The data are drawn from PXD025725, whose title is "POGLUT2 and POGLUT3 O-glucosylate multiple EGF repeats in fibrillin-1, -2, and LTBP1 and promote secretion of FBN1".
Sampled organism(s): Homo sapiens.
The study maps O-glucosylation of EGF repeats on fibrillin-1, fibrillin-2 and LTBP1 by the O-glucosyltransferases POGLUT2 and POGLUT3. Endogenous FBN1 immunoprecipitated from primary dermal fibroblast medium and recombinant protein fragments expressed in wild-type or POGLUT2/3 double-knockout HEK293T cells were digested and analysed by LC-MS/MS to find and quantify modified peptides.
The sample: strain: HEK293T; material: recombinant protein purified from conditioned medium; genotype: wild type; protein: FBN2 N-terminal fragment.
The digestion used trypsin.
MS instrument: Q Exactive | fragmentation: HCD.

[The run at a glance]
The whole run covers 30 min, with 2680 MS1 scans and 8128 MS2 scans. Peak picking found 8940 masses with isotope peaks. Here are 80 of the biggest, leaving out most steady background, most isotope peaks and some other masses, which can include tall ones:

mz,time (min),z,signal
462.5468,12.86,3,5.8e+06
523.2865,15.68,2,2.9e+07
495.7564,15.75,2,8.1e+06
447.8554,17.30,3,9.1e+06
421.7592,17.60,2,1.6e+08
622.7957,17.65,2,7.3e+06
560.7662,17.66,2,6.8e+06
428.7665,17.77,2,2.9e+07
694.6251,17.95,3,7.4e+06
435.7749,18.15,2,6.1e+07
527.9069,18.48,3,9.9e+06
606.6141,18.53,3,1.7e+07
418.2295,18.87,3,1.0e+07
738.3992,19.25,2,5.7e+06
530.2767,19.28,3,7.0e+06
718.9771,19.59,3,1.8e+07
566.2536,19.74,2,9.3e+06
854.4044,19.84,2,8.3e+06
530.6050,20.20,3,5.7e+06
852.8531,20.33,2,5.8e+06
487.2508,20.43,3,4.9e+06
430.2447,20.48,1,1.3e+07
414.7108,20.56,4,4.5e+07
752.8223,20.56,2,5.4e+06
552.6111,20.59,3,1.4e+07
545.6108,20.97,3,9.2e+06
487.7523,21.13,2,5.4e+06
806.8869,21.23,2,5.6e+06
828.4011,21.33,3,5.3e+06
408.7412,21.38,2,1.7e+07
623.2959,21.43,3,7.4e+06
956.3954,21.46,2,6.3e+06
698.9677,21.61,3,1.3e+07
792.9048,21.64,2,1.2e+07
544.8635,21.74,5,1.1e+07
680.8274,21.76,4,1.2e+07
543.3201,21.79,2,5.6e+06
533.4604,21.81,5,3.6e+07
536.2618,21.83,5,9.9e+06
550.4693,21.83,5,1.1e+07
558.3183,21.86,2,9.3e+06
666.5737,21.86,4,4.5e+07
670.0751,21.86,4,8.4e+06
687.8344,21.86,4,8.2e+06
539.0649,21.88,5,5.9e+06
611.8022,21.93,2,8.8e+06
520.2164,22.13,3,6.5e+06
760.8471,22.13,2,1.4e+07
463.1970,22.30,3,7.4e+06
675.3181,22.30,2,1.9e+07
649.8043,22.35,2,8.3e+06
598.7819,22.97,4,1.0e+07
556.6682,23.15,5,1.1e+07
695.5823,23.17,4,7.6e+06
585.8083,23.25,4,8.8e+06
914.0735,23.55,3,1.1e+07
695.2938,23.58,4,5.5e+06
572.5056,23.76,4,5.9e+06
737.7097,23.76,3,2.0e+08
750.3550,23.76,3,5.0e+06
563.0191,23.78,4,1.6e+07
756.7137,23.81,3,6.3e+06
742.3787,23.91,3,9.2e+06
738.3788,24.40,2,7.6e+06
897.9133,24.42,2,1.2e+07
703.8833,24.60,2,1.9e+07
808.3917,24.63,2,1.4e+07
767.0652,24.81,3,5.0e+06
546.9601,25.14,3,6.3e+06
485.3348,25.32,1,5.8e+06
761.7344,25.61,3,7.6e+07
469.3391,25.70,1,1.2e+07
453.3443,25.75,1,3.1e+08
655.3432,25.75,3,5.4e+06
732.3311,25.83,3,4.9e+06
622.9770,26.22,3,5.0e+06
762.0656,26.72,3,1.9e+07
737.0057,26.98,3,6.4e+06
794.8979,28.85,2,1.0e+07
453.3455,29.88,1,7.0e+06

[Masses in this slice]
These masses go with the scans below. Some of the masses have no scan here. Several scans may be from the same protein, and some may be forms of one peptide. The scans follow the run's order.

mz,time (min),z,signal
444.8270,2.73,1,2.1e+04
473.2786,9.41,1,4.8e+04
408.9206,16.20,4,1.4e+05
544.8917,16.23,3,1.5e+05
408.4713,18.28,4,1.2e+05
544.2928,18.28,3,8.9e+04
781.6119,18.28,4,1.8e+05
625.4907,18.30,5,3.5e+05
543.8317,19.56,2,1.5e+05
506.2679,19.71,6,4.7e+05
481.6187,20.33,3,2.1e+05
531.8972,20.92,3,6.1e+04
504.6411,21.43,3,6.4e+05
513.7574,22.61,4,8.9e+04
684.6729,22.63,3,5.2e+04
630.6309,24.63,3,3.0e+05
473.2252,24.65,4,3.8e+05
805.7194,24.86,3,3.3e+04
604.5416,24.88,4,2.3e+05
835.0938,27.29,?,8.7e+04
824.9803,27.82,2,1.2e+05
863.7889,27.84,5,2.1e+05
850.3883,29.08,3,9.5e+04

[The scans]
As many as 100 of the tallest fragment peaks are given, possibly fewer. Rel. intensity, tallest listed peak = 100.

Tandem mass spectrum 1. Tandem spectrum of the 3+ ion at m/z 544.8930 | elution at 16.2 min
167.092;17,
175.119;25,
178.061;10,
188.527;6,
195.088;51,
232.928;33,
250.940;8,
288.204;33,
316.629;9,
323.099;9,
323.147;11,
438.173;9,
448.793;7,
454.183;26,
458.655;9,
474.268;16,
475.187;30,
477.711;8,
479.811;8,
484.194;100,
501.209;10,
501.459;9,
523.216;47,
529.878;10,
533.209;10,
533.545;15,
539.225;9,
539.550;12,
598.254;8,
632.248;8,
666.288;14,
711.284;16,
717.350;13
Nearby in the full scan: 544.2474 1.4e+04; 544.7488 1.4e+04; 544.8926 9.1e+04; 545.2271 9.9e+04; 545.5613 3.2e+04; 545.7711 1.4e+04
Interpretation: GHQDLDPDNEGELR and a calcium ion in place of two protons (+37.947 Da), position not fixed by the fragments
Estimated confidence: 0.90
Fragment ions:
- a2, 167.092
- y1, 175.119
- b2, 195.088
- y2, 288.204
- b3, 323.147
- b4, 438.173
- b8++, 458.655
- y4, 474.268
- y8-H2O++, 475.187
- y8++, 484.194
- y10++, 598.254
- b6, 666.288
- y12-NH3++, 711.284
- y6, 717.350

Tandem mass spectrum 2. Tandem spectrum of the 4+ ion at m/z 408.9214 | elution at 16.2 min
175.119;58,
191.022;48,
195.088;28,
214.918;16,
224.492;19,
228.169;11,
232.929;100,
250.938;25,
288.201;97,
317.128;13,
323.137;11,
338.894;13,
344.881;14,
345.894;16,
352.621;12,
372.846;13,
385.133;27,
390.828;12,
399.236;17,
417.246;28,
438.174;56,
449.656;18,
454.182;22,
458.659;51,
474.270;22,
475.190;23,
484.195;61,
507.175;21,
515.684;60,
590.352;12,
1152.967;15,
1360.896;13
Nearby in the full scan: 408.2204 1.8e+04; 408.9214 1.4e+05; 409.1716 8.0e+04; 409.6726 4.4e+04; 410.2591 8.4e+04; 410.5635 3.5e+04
The same neutral mass as scan 1, in a different charge state and at about the same time. Shared peaks include scan 1's b2, b4, b8++, y1, y2, y4 and y8++.
Interpretation: GHQDLDPDNEGELR with a calcium ion in place of two protons (+37.947 Da) (unlocalised)
Estimated confidence: 0.90
Fragment ions:
- y1, 175.119
- b2, 195.088
- y2, 288.201
- y3-H2O, 399.236
- y3, 417.246
- b4, 438.174
- b8-H2O++, 449.656
- b8++, 458.659
- y4, 474.270
- y8-H2O++, 475.190
- y8++, 484.195
- b9-NH3++, 507.175
- b9++, 515.684

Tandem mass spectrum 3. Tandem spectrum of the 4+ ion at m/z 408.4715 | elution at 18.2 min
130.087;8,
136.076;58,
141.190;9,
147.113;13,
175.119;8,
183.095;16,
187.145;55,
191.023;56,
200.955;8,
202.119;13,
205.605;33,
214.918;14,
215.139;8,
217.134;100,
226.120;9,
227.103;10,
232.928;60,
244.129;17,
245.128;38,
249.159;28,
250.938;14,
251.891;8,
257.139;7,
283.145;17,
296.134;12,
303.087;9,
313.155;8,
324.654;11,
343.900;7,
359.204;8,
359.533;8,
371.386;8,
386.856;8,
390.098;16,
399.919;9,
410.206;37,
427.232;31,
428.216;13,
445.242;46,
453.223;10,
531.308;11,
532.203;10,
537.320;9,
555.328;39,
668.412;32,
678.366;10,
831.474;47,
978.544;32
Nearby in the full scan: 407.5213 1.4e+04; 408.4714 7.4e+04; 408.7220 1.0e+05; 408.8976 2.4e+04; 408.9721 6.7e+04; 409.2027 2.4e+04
Interpretation: KDPSQPFYLGHTIK
Estimated confidence: 0.99
Fragment ions:
- y1-NH3, 130.087
- Y immonium, 136.076
- y1, 147.113
- b4-H2O++, 205.605
- b2-H2O, 226.120
- b2-NH3, 227.103
- b2, 244.129
- internal-GHT, 296.134
- y9+++, 359.204
- b4-H2O, 410.206
- b4, 428.216
- y5-H2O, 537.320
- y5, 555.328
- y6, 668.412
- y7, 831.474
- y8, 978.544

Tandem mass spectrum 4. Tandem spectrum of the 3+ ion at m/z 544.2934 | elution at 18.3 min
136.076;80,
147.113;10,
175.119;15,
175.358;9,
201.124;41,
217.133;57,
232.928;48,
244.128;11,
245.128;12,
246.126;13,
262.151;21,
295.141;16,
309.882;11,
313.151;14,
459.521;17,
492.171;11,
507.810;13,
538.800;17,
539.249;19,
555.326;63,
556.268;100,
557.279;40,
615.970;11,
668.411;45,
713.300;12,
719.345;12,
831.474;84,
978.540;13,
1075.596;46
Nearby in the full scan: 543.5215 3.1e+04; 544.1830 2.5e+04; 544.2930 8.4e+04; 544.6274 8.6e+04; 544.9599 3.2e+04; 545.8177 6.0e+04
The same neutral mass as scan 3, in a different charge state and at about the same time. Recurring here: scan 3's b2, y1, y5, y6, y7 and y8.
Interpretation: KDPSQPFYLGHTIK
Estimated confidence: 0.99
Fragment ions:
- Y immonium, 136.076
- y1, 147.113
- internal-PF-CO, 217.133
- b2, 244.128
- internal-PF, 245.128
- internal-PSQ-H2O, 295.141
- internal-PSQ, 313.151
- b5-NH3, 539.249
- y5, 555.326
- b5, 556.268
- y6, 668.411
- y7, 831.474
- y8, 978.540
- y9, 1075.596

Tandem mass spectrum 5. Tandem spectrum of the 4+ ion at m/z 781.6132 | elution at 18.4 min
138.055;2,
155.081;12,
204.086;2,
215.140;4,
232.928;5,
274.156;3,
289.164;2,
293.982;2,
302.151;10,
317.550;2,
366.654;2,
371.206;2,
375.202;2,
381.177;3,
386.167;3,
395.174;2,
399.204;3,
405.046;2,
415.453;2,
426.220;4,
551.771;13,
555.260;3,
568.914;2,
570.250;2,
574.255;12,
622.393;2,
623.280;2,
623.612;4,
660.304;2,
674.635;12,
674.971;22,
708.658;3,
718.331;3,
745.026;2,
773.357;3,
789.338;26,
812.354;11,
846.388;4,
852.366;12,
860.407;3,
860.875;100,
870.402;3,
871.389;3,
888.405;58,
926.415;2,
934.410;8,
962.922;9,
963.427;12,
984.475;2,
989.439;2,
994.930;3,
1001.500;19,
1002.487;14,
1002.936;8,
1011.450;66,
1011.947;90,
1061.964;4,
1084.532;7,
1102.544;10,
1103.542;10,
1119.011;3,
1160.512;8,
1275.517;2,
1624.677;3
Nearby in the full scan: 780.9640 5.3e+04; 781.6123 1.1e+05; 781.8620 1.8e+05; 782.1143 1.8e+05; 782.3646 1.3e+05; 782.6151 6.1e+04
Interpretation: KSNENSEVITPGFPPNHDQGEQYEHNR
Estimated confidence: 0.99
Fragment ions:
- internal-PG, 155.081
- internal-IT, 215.140
- y2, 289.164
- internal-PGF, 302.151
- b7-H2O++, 386.167
- b7++, 395.174
- internal-PGFP, 399.204
- y3, 426.220
- b10++, 551.771
- y4, 555.260
- y14+++, 574.255
- y15+++, 623.280
- y15+++ iso1, 623.612
- b6, 660.304
- y17+++, 674.635
- y17+++ iso1, 674.971
- y5, 718.331
- b7, 789.338
- y13++, 812.354
- y6, 846.388
- y14-NH3++, 852.366
- y14++, 860.875
- b8-H2O, 870.402
- b8-NH3, 871.389
- b8, 888.405
- y15++, 934.410
- y16++, 962.922
- y16++ iso1, 963.427
- b9-NH3, 984.475
- b9, 1001.500
- y17-NH3++, 1002.936
- y17++, 1011.450
- y17++ iso1, 1011.947
- y18++, 1061.964
- b10-H2O, 1084.532
- b10, 1102.544
- b10 iso1, 1103.542
- y9, 1160.512
- y10, 1275.517

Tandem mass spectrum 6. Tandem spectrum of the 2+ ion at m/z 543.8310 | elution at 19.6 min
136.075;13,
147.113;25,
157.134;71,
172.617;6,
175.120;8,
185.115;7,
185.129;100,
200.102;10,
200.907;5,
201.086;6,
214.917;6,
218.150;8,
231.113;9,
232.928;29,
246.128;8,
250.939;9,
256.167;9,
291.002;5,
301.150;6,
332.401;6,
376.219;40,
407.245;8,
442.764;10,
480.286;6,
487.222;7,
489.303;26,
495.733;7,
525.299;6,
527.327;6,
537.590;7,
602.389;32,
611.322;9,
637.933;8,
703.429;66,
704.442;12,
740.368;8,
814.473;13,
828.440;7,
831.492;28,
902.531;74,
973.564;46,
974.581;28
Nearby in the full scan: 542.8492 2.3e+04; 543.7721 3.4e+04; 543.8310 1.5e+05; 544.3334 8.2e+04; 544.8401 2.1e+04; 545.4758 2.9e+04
Interpretation: IAAQTLLGTAK
Estimated confidence: 0.99
Fragment ions:
- y1, 147.113
- a2, 157.134
- b2, 185.129
- internal-AQ, 200.102
- y2, 218.150
- b3, 256.167
- internal-AQT, 301.150
- y4, 376.219
- y8-H2O++, 407.245
- y9-H2O++, 442.764
- y5, 489.303
- y6, 602.389
- y7, 703.429
- y8-NH3, 814.473
- y8, 831.492
- y9, 902.531
- y10, 973.564

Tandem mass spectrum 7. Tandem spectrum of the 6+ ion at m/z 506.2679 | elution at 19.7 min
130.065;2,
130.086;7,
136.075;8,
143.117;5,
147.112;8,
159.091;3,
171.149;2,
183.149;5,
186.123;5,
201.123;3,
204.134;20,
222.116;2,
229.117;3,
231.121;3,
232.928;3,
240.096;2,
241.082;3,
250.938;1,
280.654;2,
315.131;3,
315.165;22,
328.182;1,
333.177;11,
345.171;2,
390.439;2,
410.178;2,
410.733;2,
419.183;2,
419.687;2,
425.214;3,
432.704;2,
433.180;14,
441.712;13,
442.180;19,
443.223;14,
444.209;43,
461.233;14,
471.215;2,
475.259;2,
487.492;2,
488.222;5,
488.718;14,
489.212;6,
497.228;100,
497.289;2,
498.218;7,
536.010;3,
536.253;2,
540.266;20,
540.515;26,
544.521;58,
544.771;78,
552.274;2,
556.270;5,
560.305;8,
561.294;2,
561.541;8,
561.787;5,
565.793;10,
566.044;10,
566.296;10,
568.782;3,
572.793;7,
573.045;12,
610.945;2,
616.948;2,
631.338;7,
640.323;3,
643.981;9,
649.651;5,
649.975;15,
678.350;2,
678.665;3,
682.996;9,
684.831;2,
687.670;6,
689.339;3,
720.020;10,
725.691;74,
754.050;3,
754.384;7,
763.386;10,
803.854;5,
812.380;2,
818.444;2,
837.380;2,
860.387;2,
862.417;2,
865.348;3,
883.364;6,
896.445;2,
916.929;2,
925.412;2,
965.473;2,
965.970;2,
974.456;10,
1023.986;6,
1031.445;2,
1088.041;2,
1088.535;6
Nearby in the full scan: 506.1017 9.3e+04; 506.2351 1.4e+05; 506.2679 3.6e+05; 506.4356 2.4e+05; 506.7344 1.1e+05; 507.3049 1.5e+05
Interpretation: KVVEINHEDLGHDHVSHLDILAVQEGK picked at isotope +1
Estimated confidence: 0.90
Fragment ions:
- y1-NH3, 130.086
- y1, 147.112
- y2-H2O, 186.123
- y2, 204.134
- y4-H2O++, 222.116
- y4++, 231.121
- y5++, 280.654
- internal-QEG, 315.131
- y3-H2O, 315.165
- y3, 333.177
- b7++, 410.733
- y4-H2O, 443.223
- y4-NH3, 444.209
- y4, 461.233
- b8++, 475.259
- y5, 560.305
- y6, 631.338
- b17+++, 649.651
- b19+++, 725.691
- b20+++, 763.386
- b16-H2O++, 896.445
- b17-NH3++, 965.473
- b17-NH3++ iso1, 965.970
- b19++, 1088.041
- b19++ iso1, 1088.535

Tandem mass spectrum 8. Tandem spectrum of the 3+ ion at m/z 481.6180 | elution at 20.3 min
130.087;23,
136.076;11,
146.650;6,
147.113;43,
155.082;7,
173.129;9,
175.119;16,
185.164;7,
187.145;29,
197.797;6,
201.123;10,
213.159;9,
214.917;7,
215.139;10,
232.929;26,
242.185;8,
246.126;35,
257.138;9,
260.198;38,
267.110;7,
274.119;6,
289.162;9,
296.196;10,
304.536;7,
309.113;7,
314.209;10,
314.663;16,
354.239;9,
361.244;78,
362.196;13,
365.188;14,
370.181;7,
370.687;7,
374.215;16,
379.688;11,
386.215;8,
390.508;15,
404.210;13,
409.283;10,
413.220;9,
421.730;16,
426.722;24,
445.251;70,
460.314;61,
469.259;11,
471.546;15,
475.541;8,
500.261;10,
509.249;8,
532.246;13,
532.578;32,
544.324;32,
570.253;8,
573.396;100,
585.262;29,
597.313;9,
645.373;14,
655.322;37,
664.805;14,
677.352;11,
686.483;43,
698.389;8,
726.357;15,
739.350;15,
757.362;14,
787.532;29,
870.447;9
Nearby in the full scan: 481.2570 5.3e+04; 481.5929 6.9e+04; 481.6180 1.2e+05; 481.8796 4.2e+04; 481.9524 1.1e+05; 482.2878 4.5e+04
Interpretation: NKHEFTILVTLK
Estimated confidence: 0.99
Fragment ions:
- y1-NH3, 130.087
- y1, 147.113
- internal-VT-CO, 173.129
- internal-LV-CO, 185.164
- internal-TI-CO, 187.145
- internal-VT, 201.123
- internal-LV, 213.159
- internal-TI, 215.139
- y2-H2O, 242.185
- b4-H2O++, 246.126
- y2, 260.198
- internal-HE, 267.110
- internal-LVT-H2O, 296.196
- internal-LVT, 314.209
- y3, 361.244
- b3-H2O, 362.196
- b6-H2O++, 370.181
- b7-H2O++, 426.722
- y4, 460.314
- b4, 509.249
- y5, 573.396
- y6, 686.483
- b6-H2O, 739.350
- b6, 757.362
- y7, 787.532
- b7, 870.447
Likely interfering peptide: HFALDAAATVAAQR [z=3] - y1 175.119, y3 374.215, y4 445.251, b4 469.259, y5 544.324, y6 645.373, b6 655.322, b7 726.357

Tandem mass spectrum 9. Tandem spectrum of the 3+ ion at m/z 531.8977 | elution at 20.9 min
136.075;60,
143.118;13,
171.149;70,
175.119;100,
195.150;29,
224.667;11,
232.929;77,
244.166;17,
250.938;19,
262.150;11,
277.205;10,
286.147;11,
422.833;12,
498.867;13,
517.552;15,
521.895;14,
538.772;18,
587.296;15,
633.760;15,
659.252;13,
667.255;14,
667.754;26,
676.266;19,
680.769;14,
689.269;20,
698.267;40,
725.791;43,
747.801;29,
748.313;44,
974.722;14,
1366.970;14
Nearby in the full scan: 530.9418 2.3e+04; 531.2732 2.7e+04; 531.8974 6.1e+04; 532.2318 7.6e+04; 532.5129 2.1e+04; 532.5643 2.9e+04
Interpretation: VVEQMC[Carbamidomethyl]ITQYER and a calcium ion in place of two protons (+37.947 Da), position not fixed by the fragments
Estimated confidence: 0.35
Fragment ions:
- Y immonium, 136.075
- a2, 171.149
- y1, 175.119
- y9+++, 422.833
- b5, 587.296
- y9++, 633.760
- y10-H2O++, 689.269
- y10++, 698.267
- y11++, 747.801

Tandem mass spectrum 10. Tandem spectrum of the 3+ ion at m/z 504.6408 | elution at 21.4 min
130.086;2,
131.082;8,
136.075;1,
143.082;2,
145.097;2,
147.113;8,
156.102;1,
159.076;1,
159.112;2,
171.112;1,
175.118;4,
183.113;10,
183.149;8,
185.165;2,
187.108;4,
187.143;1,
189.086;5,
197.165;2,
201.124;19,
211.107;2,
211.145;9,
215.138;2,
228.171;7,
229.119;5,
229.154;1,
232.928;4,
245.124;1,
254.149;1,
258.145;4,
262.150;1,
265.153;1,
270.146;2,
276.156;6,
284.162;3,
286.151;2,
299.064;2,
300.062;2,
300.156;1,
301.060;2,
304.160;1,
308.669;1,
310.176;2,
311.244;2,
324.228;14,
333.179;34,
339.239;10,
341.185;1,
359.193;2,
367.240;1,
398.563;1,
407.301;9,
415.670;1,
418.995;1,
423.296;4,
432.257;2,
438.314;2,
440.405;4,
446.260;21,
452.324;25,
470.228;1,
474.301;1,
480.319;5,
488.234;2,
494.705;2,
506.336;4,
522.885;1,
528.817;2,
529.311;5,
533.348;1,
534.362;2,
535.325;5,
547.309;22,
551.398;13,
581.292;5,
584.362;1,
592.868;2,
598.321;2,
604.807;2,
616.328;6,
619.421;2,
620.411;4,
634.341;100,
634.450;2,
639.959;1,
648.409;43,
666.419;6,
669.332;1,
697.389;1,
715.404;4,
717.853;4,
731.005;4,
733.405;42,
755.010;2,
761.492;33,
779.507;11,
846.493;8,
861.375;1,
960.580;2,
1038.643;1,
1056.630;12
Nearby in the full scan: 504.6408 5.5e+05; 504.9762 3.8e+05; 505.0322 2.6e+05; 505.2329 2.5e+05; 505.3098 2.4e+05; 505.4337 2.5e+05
Interpretation: EVVKPLLVSTLGEK
Estimated confidence: 0.99
Fragment ions:
- y1-NH3, 130.086
- y1, 147.113
- internal-VS-CO, 159.112
- internal-LG, 171.112
- internal-PL-CO, 183.149
- internal-VS, 187.108
- internal-TL-CO, 187.143
- internal-ST, 189.086
- a2, 201.124
- b2-H2O, 211.107
- internal-PL, 211.145
- internal-TL, 215.138
- internal-VK, 228.171
- b2, 229.119
- y2-H2O, 258.145
- y5-H2O++, 265.153
- y2, 276.156
- internal-LGE, 300.156
- y6-H2O++, 308.669
- b3-H2O, 310.176
- internal-PLL, 324.228
- y3, 333.179
- internal-KPL, 339.239
- internal-STLG, 359.193
- internal-PLLV, 423.296
- y4, 446.260
- internal-KPLL, 452.324
- b9-H2O++, 474.301
- y10++, 528.817
- b5-H2O, 535.325
- y5, 547.309
- y11++, 592.868
- y6-H2O, 616.328
- y6, 634.341
- b6-H2O, 648.409
- b6, 666.419
- y7-H2O, 715.404
- y7, 733.405
- b7-H2O, 761.492
- b7, 779.507
- y8, 846.493
- y10, 1056.630

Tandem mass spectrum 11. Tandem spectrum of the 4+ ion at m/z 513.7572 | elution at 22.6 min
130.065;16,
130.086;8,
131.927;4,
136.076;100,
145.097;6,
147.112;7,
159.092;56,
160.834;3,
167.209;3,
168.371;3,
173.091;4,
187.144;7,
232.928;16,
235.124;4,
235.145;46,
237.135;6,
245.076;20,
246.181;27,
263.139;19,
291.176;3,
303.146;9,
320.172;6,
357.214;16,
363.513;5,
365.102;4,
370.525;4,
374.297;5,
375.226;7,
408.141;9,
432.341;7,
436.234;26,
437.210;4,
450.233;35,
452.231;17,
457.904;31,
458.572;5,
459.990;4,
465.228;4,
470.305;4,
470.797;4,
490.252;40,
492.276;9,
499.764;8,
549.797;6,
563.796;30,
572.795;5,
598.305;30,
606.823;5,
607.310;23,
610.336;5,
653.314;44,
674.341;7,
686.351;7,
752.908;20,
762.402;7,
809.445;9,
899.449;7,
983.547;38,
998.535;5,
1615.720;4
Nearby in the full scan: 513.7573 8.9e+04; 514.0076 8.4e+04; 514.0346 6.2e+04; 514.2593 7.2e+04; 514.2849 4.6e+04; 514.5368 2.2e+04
Interpretation: YRPPTFHVQSWYDEVK
Estimated confidence: 0.99
Fragment ions:
- y1-NH3, 130.086
- Y immonium, 136.076
- y1, 147.112
- W immonium, 159.092
- internal-HV, 237.135
- internal-DE, 245.076
- y2, 246.181
- b2-NH3, 303.146
- b2, 320.172
- y3-H2O, 357.214
- y3, 375.226
- internal-YDE, 408.141
- b7++, 450.233
- y4, 490.252
- b8++, 499.764
- b9++, 563.796
- b5-NH3, 598.305
- b10++, 607.310
- y5, 653.314
- b6, 762.402
- b7, 899.449
- b8, 998.535

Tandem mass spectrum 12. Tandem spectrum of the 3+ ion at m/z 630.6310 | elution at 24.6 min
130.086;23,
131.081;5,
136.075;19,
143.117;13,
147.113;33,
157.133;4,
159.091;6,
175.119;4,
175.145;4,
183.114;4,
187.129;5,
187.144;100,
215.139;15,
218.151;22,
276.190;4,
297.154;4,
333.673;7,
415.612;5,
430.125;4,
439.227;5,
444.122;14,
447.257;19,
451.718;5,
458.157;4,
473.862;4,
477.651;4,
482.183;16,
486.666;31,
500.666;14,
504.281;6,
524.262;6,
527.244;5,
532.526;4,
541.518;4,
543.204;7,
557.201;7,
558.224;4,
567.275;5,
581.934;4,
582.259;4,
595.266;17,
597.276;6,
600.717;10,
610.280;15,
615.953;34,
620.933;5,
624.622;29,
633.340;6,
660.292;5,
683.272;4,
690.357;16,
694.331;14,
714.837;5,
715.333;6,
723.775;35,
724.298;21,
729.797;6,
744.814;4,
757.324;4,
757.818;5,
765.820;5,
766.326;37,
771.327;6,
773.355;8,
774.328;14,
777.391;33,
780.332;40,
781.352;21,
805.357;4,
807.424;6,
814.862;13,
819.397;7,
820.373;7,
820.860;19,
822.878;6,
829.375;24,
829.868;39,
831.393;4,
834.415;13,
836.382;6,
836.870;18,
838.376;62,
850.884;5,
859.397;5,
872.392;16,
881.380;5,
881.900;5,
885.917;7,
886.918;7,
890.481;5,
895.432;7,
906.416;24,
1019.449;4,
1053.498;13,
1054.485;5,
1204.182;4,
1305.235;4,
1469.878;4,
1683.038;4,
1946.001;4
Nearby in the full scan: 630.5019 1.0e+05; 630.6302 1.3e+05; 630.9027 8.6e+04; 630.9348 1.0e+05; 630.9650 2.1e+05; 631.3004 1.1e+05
Interpretation: TLNDMRQEYEQLIAK and a calcium ion in place of two protons (+37.947 Da), position not fixed by the fragments
Estimated confidence: 0.90
Fragment ions:
- y1-NH3, 130.086
- Y immonium, 136.075
- y1, 147.113
- a2, 187.144
- b2, 215.139
- y2, 218.151
- y7++, 451.718
- b5-NH3, 558.224
- p-H2O+++, 624.622
- y11-H2O++, 714.837
- y11-NH3++, 715.333
- b11++, 723.775
- b12-H2O++, 771.327
- b12++, 780.332
- y12++, 781.352
- y13-H2O++, 829.375
- y13-NH3++, 829.868
- b13++, 836.870
- y13++, 838.376
- b7, 859.397
- b14++, 872.392
- y14-H2O++, 885.917

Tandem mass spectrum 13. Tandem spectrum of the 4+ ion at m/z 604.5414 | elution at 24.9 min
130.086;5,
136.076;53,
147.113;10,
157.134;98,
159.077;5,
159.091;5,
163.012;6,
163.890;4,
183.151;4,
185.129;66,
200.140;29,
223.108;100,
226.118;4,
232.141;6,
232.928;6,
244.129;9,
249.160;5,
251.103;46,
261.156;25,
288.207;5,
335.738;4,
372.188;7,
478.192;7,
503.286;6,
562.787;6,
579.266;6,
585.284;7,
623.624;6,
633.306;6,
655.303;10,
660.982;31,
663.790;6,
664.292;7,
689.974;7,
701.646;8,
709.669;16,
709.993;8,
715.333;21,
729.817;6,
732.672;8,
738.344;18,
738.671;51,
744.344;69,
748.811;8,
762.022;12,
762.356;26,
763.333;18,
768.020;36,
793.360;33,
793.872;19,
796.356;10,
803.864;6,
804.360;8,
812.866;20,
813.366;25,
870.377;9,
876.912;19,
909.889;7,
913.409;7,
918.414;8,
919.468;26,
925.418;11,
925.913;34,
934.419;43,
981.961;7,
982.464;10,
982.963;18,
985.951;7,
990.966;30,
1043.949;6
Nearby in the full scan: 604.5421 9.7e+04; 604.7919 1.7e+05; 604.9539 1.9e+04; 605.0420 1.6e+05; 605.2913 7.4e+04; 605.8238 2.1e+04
Interpretation: LASYLDKVQALEEANNDLENK, carrying a calcium ion in place of two protons (+37.947 Da) at an undetermined site
Estimated confidence: 0.90
Fragment ions:
- y1-NH3, 130.086
- Y immonium, 136.076
- y1, 147.113
- a2, 157.134
- internal-AS, 159.077
- b2, 185.129
- internal-SY-CO, 223.108
- y2-NH3, 244.129
- internal-SY, 251.103
- y2, 261.156
- y3-H2O, 372.188
- y8++, 478.192
- y4, 503.286
- y17+++, 660.982
- y11++, 663.790
- y11++ iso1, 664.292
- y18+++, 715.333
- y19+++, 744.344
- y13++, 763.333
- y20+++, 768.020
- y14-H2O++, 803.864
- y14-NH3++, 804.360
- y14++, 812.866
- y14++ iso1, 813.366
- y15++, 876.912
- y16-H2O++, 925.418
- y16-NH3++, 925.913
- y16++, 934.419
- y17-H2O++, 981.961
- y17-NH3++, 982.464
- y17-NH3++ iso1, 982.963
- y17++, 990.966

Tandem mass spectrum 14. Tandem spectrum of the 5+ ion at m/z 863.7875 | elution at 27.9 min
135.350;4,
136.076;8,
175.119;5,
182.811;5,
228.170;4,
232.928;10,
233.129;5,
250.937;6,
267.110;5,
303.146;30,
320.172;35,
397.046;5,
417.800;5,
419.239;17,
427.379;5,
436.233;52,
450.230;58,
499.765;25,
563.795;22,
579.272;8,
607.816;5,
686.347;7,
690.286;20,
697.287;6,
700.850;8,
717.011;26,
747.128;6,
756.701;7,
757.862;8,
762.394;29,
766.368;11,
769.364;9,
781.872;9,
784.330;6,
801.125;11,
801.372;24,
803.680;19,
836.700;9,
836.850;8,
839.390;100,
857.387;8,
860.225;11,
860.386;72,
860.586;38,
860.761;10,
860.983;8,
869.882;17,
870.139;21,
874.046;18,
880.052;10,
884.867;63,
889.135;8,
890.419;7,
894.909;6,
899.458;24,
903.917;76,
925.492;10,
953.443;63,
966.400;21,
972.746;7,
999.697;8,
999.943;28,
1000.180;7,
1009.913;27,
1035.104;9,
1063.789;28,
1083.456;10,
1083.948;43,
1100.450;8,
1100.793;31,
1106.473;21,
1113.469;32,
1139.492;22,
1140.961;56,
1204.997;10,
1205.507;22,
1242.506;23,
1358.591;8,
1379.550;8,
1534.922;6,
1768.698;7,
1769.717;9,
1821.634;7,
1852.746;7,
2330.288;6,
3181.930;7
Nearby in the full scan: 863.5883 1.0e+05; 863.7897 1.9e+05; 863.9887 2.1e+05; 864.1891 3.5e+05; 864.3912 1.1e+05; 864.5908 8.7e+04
Interpretation: YRPPTFHVQSWYDEVKDFSYPYEHEC[Carbamidomethyl]NPYC[Carbamidomethyl]PFR picked at isotope +1
Estimated confidence: 0.99
Fragment ions:
- Y immonium, 136.076
- y1, 175.119
- internal-VK, 228.170
- internal-EH, 267.110
- b2-NH3, 303.146
- b2, 320.172
- y3, 419.239
- b7++, 450.230
- b8++, 499.765
- b9++, 563.795
- y4, 579.272
- y10++, 690.286
- b17+++, 717.011
- b6, 762.394
- y18+++, 803.680
- y19+++, 836.700
- y6, 839.390
- y13++, 884.867
- b14-H2O++, 894.909
- b7, 899.458
- b14++, 903.917
- y7, 953.443
- y14++, 966.400
- y15++, 1009.913
- y16++, 1083.456
- y8, 1113.469
- y17++, 1140.961
- y18++, 1204.997
- y18++ iso1, 1205.507
- y9, 1242.506
- y10, 1379.550

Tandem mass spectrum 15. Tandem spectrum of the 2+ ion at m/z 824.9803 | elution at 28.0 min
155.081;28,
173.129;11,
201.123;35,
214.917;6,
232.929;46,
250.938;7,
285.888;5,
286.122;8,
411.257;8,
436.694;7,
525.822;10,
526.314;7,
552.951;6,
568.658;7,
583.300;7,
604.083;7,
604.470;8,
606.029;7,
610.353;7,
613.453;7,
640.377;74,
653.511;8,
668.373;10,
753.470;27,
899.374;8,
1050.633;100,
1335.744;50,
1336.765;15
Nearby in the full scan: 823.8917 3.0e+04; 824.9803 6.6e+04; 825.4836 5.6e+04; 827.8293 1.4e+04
Interpretation: TVIPGMPTVIPPGLTR
Estimated confidence: 0.90
Fragment ions:
- internal-PG, 155.081
- a2, 173.129
- b2, 201.123
- internal-PGM, 286.122
- b4, 411.257
- y10++, 525.822
- y6, 640.377
- y13++, 668.373
- y7, 753.470
- y10, 1050.633
- y13, 1335.744

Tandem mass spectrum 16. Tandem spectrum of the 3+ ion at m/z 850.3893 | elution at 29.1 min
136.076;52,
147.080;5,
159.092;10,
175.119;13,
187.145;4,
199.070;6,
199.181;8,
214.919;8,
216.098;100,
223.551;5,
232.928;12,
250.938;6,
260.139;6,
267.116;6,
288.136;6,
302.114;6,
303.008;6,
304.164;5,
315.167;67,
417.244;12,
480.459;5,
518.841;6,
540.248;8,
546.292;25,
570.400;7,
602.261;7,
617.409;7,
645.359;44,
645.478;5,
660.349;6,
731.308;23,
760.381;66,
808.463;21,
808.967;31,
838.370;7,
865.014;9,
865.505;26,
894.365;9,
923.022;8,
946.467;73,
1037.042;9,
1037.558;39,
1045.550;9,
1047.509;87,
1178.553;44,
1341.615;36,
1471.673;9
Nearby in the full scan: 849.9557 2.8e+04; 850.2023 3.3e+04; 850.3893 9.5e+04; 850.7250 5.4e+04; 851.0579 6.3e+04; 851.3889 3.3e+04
Interpretation: SQVYPTASNMEYMTWDVELER
Estimated confidence: 0.90
Fragment ions:
- Y immonium, 136.076
- W immonium, 159.092
- y1, 175.119
- b2-NH3, 199.070
- b2, 216.098
- internal-TW-CO, 260.139
- internal-TW, 288.136
- internal-WD, 302.114
- y2, 304.164
- b3, 315.167
- y3, 417.244
- y4, 546.292
- internal-PTASNM, 602.261
- y5, 645.359
- y6, 760.381
- y7, 946.467
- y8, 1047.509
- y9, 1178.553
- y10, 1341.615

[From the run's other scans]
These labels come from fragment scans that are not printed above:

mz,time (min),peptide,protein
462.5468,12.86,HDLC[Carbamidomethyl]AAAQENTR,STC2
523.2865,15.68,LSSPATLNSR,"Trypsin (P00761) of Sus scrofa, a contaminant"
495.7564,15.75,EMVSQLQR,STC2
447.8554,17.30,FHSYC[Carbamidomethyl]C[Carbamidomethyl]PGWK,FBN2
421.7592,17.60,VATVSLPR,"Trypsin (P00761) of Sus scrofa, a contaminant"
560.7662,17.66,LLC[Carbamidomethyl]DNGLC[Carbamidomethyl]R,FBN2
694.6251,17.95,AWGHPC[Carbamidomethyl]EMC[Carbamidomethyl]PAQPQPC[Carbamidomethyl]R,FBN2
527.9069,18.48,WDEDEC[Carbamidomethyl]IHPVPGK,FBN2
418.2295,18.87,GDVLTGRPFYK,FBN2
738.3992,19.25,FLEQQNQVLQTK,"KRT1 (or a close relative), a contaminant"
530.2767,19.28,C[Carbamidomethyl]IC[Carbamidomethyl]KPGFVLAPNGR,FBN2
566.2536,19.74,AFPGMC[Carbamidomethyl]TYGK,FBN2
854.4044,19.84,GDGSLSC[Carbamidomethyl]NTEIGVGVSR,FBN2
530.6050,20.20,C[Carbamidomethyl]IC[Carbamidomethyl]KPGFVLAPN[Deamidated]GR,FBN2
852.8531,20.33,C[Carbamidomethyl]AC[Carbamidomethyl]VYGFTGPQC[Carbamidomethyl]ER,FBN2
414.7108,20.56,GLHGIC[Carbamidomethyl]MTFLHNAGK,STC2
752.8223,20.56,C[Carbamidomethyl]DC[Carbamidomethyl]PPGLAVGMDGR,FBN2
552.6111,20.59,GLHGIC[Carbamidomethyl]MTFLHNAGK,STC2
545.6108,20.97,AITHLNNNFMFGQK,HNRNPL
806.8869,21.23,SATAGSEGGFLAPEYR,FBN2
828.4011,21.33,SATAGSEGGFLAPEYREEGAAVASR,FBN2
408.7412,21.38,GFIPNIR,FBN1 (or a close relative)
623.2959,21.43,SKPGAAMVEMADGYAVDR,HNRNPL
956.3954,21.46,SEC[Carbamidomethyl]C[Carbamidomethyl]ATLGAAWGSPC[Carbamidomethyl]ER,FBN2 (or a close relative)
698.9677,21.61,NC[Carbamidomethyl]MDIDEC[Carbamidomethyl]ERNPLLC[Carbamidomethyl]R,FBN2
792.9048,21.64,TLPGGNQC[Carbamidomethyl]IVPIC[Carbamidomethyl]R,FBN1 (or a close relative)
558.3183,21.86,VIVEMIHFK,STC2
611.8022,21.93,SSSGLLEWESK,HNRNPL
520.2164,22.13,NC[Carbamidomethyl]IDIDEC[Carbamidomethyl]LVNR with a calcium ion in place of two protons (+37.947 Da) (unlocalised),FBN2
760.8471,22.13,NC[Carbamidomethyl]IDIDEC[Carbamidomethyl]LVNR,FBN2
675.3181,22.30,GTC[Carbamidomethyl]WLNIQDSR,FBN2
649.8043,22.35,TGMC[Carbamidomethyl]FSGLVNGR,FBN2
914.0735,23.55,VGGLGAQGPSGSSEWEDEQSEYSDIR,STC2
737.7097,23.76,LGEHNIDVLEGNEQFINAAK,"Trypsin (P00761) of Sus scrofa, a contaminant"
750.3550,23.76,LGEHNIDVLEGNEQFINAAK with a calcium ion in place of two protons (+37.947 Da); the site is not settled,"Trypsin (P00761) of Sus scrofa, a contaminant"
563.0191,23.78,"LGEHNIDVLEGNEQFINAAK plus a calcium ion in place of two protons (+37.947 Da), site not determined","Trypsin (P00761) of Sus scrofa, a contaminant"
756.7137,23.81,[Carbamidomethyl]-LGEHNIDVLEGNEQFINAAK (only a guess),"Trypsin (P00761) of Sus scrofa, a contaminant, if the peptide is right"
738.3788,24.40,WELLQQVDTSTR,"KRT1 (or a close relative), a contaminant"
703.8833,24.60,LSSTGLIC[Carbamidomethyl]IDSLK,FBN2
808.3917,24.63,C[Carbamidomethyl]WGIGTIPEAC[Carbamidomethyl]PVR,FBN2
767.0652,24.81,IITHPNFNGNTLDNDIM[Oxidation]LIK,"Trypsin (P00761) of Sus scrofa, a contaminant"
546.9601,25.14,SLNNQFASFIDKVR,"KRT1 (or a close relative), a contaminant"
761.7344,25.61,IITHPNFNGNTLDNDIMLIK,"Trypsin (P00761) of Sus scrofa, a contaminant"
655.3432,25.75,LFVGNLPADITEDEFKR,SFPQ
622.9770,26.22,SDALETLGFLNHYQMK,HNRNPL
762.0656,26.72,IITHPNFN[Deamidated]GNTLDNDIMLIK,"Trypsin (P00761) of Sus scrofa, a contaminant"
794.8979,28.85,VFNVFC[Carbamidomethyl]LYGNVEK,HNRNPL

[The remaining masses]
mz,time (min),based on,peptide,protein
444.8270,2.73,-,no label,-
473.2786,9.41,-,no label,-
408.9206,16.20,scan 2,GHQDLDPDNEGELR with a calcium ion in place of two protons (+37.947 Da) (unlocalised),SLC39A10
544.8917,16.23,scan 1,"GHQDLDPDNEGELR, carrying a calcium ion in place of two protons (+37.947 Da) at an undetermined site",SLC39A10
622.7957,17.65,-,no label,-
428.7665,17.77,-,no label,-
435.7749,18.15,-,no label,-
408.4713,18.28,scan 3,KDPSQPFYLGHTIK,C1GALT1C1
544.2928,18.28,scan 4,KDPSQPFYLGHTIK,C1GALT1C1
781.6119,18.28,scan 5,KSNENSEVITPGFPPNHDQGEQYEHNR,SLC39A10
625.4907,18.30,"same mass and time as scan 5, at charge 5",KSNENSEVITPGFPPNHDQGEQYEHNR,SLC39A10
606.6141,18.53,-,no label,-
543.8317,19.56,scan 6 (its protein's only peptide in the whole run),IAAQTLLGTAK,PYCR3 (rests on one peptide)
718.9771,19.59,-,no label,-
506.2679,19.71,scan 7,KVVEINHEDLGHDHVSHLDILAVQEGK picked at isotope +1,SLC39A10
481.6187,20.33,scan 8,NKHEFTILVTLK,NELL2
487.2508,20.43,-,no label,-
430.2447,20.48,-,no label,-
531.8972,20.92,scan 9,VVEQMC[Carbamidomethyl]ITQYER + a calcium ion in place of two protons (+37.947 Da) (site open) (only a guess),"PRNP, if the peptide is right"
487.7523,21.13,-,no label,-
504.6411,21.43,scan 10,EVVKPLLVSTLGEK,MECP2
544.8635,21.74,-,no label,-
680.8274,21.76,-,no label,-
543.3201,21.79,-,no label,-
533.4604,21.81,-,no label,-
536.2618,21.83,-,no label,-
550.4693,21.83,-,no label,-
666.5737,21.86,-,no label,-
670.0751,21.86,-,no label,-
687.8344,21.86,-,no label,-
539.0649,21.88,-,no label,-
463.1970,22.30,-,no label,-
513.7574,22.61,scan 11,YRPPTFHVQSWYDEVK,CRISPLD1
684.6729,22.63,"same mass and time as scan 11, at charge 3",YRPPTFHVQSWYDEVK,CRISPLD1
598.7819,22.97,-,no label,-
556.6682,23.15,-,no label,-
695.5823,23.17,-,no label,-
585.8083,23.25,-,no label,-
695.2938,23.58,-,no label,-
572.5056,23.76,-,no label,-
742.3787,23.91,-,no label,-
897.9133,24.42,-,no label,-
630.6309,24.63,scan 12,"TLNDMRQEYEQLIAK plus a calcium ion in place of two protons (+37.947 Da), site not determined","KRT9 (or a close relative), a contaminant"
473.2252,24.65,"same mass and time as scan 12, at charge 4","TLNDMRQEYEQLIAK plus a calcium ion in place of two protons (+37.947 Da), site not determined","KRT9 (or a close relative), a contaminant"
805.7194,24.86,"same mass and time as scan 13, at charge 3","LASYLDKVQALEEANNDLENK and a calcium ion in place of two protons (+37.947 Da), position not fixed by the fragments","KRT9 (or a close relative), a contaminant"
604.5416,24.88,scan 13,LASYLDKVQALEEANNDLENK + a calcium ion in place of two protons (+37.947 Da) (site open),"KRT9 (or a close relative), a contaminant"
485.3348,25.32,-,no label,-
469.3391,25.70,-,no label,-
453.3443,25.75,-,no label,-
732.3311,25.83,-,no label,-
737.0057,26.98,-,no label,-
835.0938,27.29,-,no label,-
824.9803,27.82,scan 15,TVIPGMPTVIPPGLTR,SF1
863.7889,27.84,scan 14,YRPPTFHVQSWYDEVKDFSYPYEHEC[Carbamidomethyl]NPYC[Carbamidomethyl]PFR picked at isotope +1,CRISPLD1
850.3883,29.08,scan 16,SQVYPTASNMEYMTWDVELER,CRISPLD1
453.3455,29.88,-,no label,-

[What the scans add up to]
- Scans 1, 2, 5 and 7: 3 peptides of Zinc transporter ZIP10 (SLC39A10, Q9ULF5). These scans cover residues 95-121, 239-265 and 293-306 of its 831 residues.
- Scans 11, 14 and 16: 3 peptides of Cysteine-rich secretory protein LCCL domain-containing 1 (CRISPLD1, Q9H336). These scans cover residues 74-94 and 127-159 of its 500 residues.
- Scans 12 and 13: 2 peptides of Keratin, type I cytoskeletal 9 (KRT9, P35527), a common contaminant. These scans cover residues 164-184 and 322-336 of its 623 residues.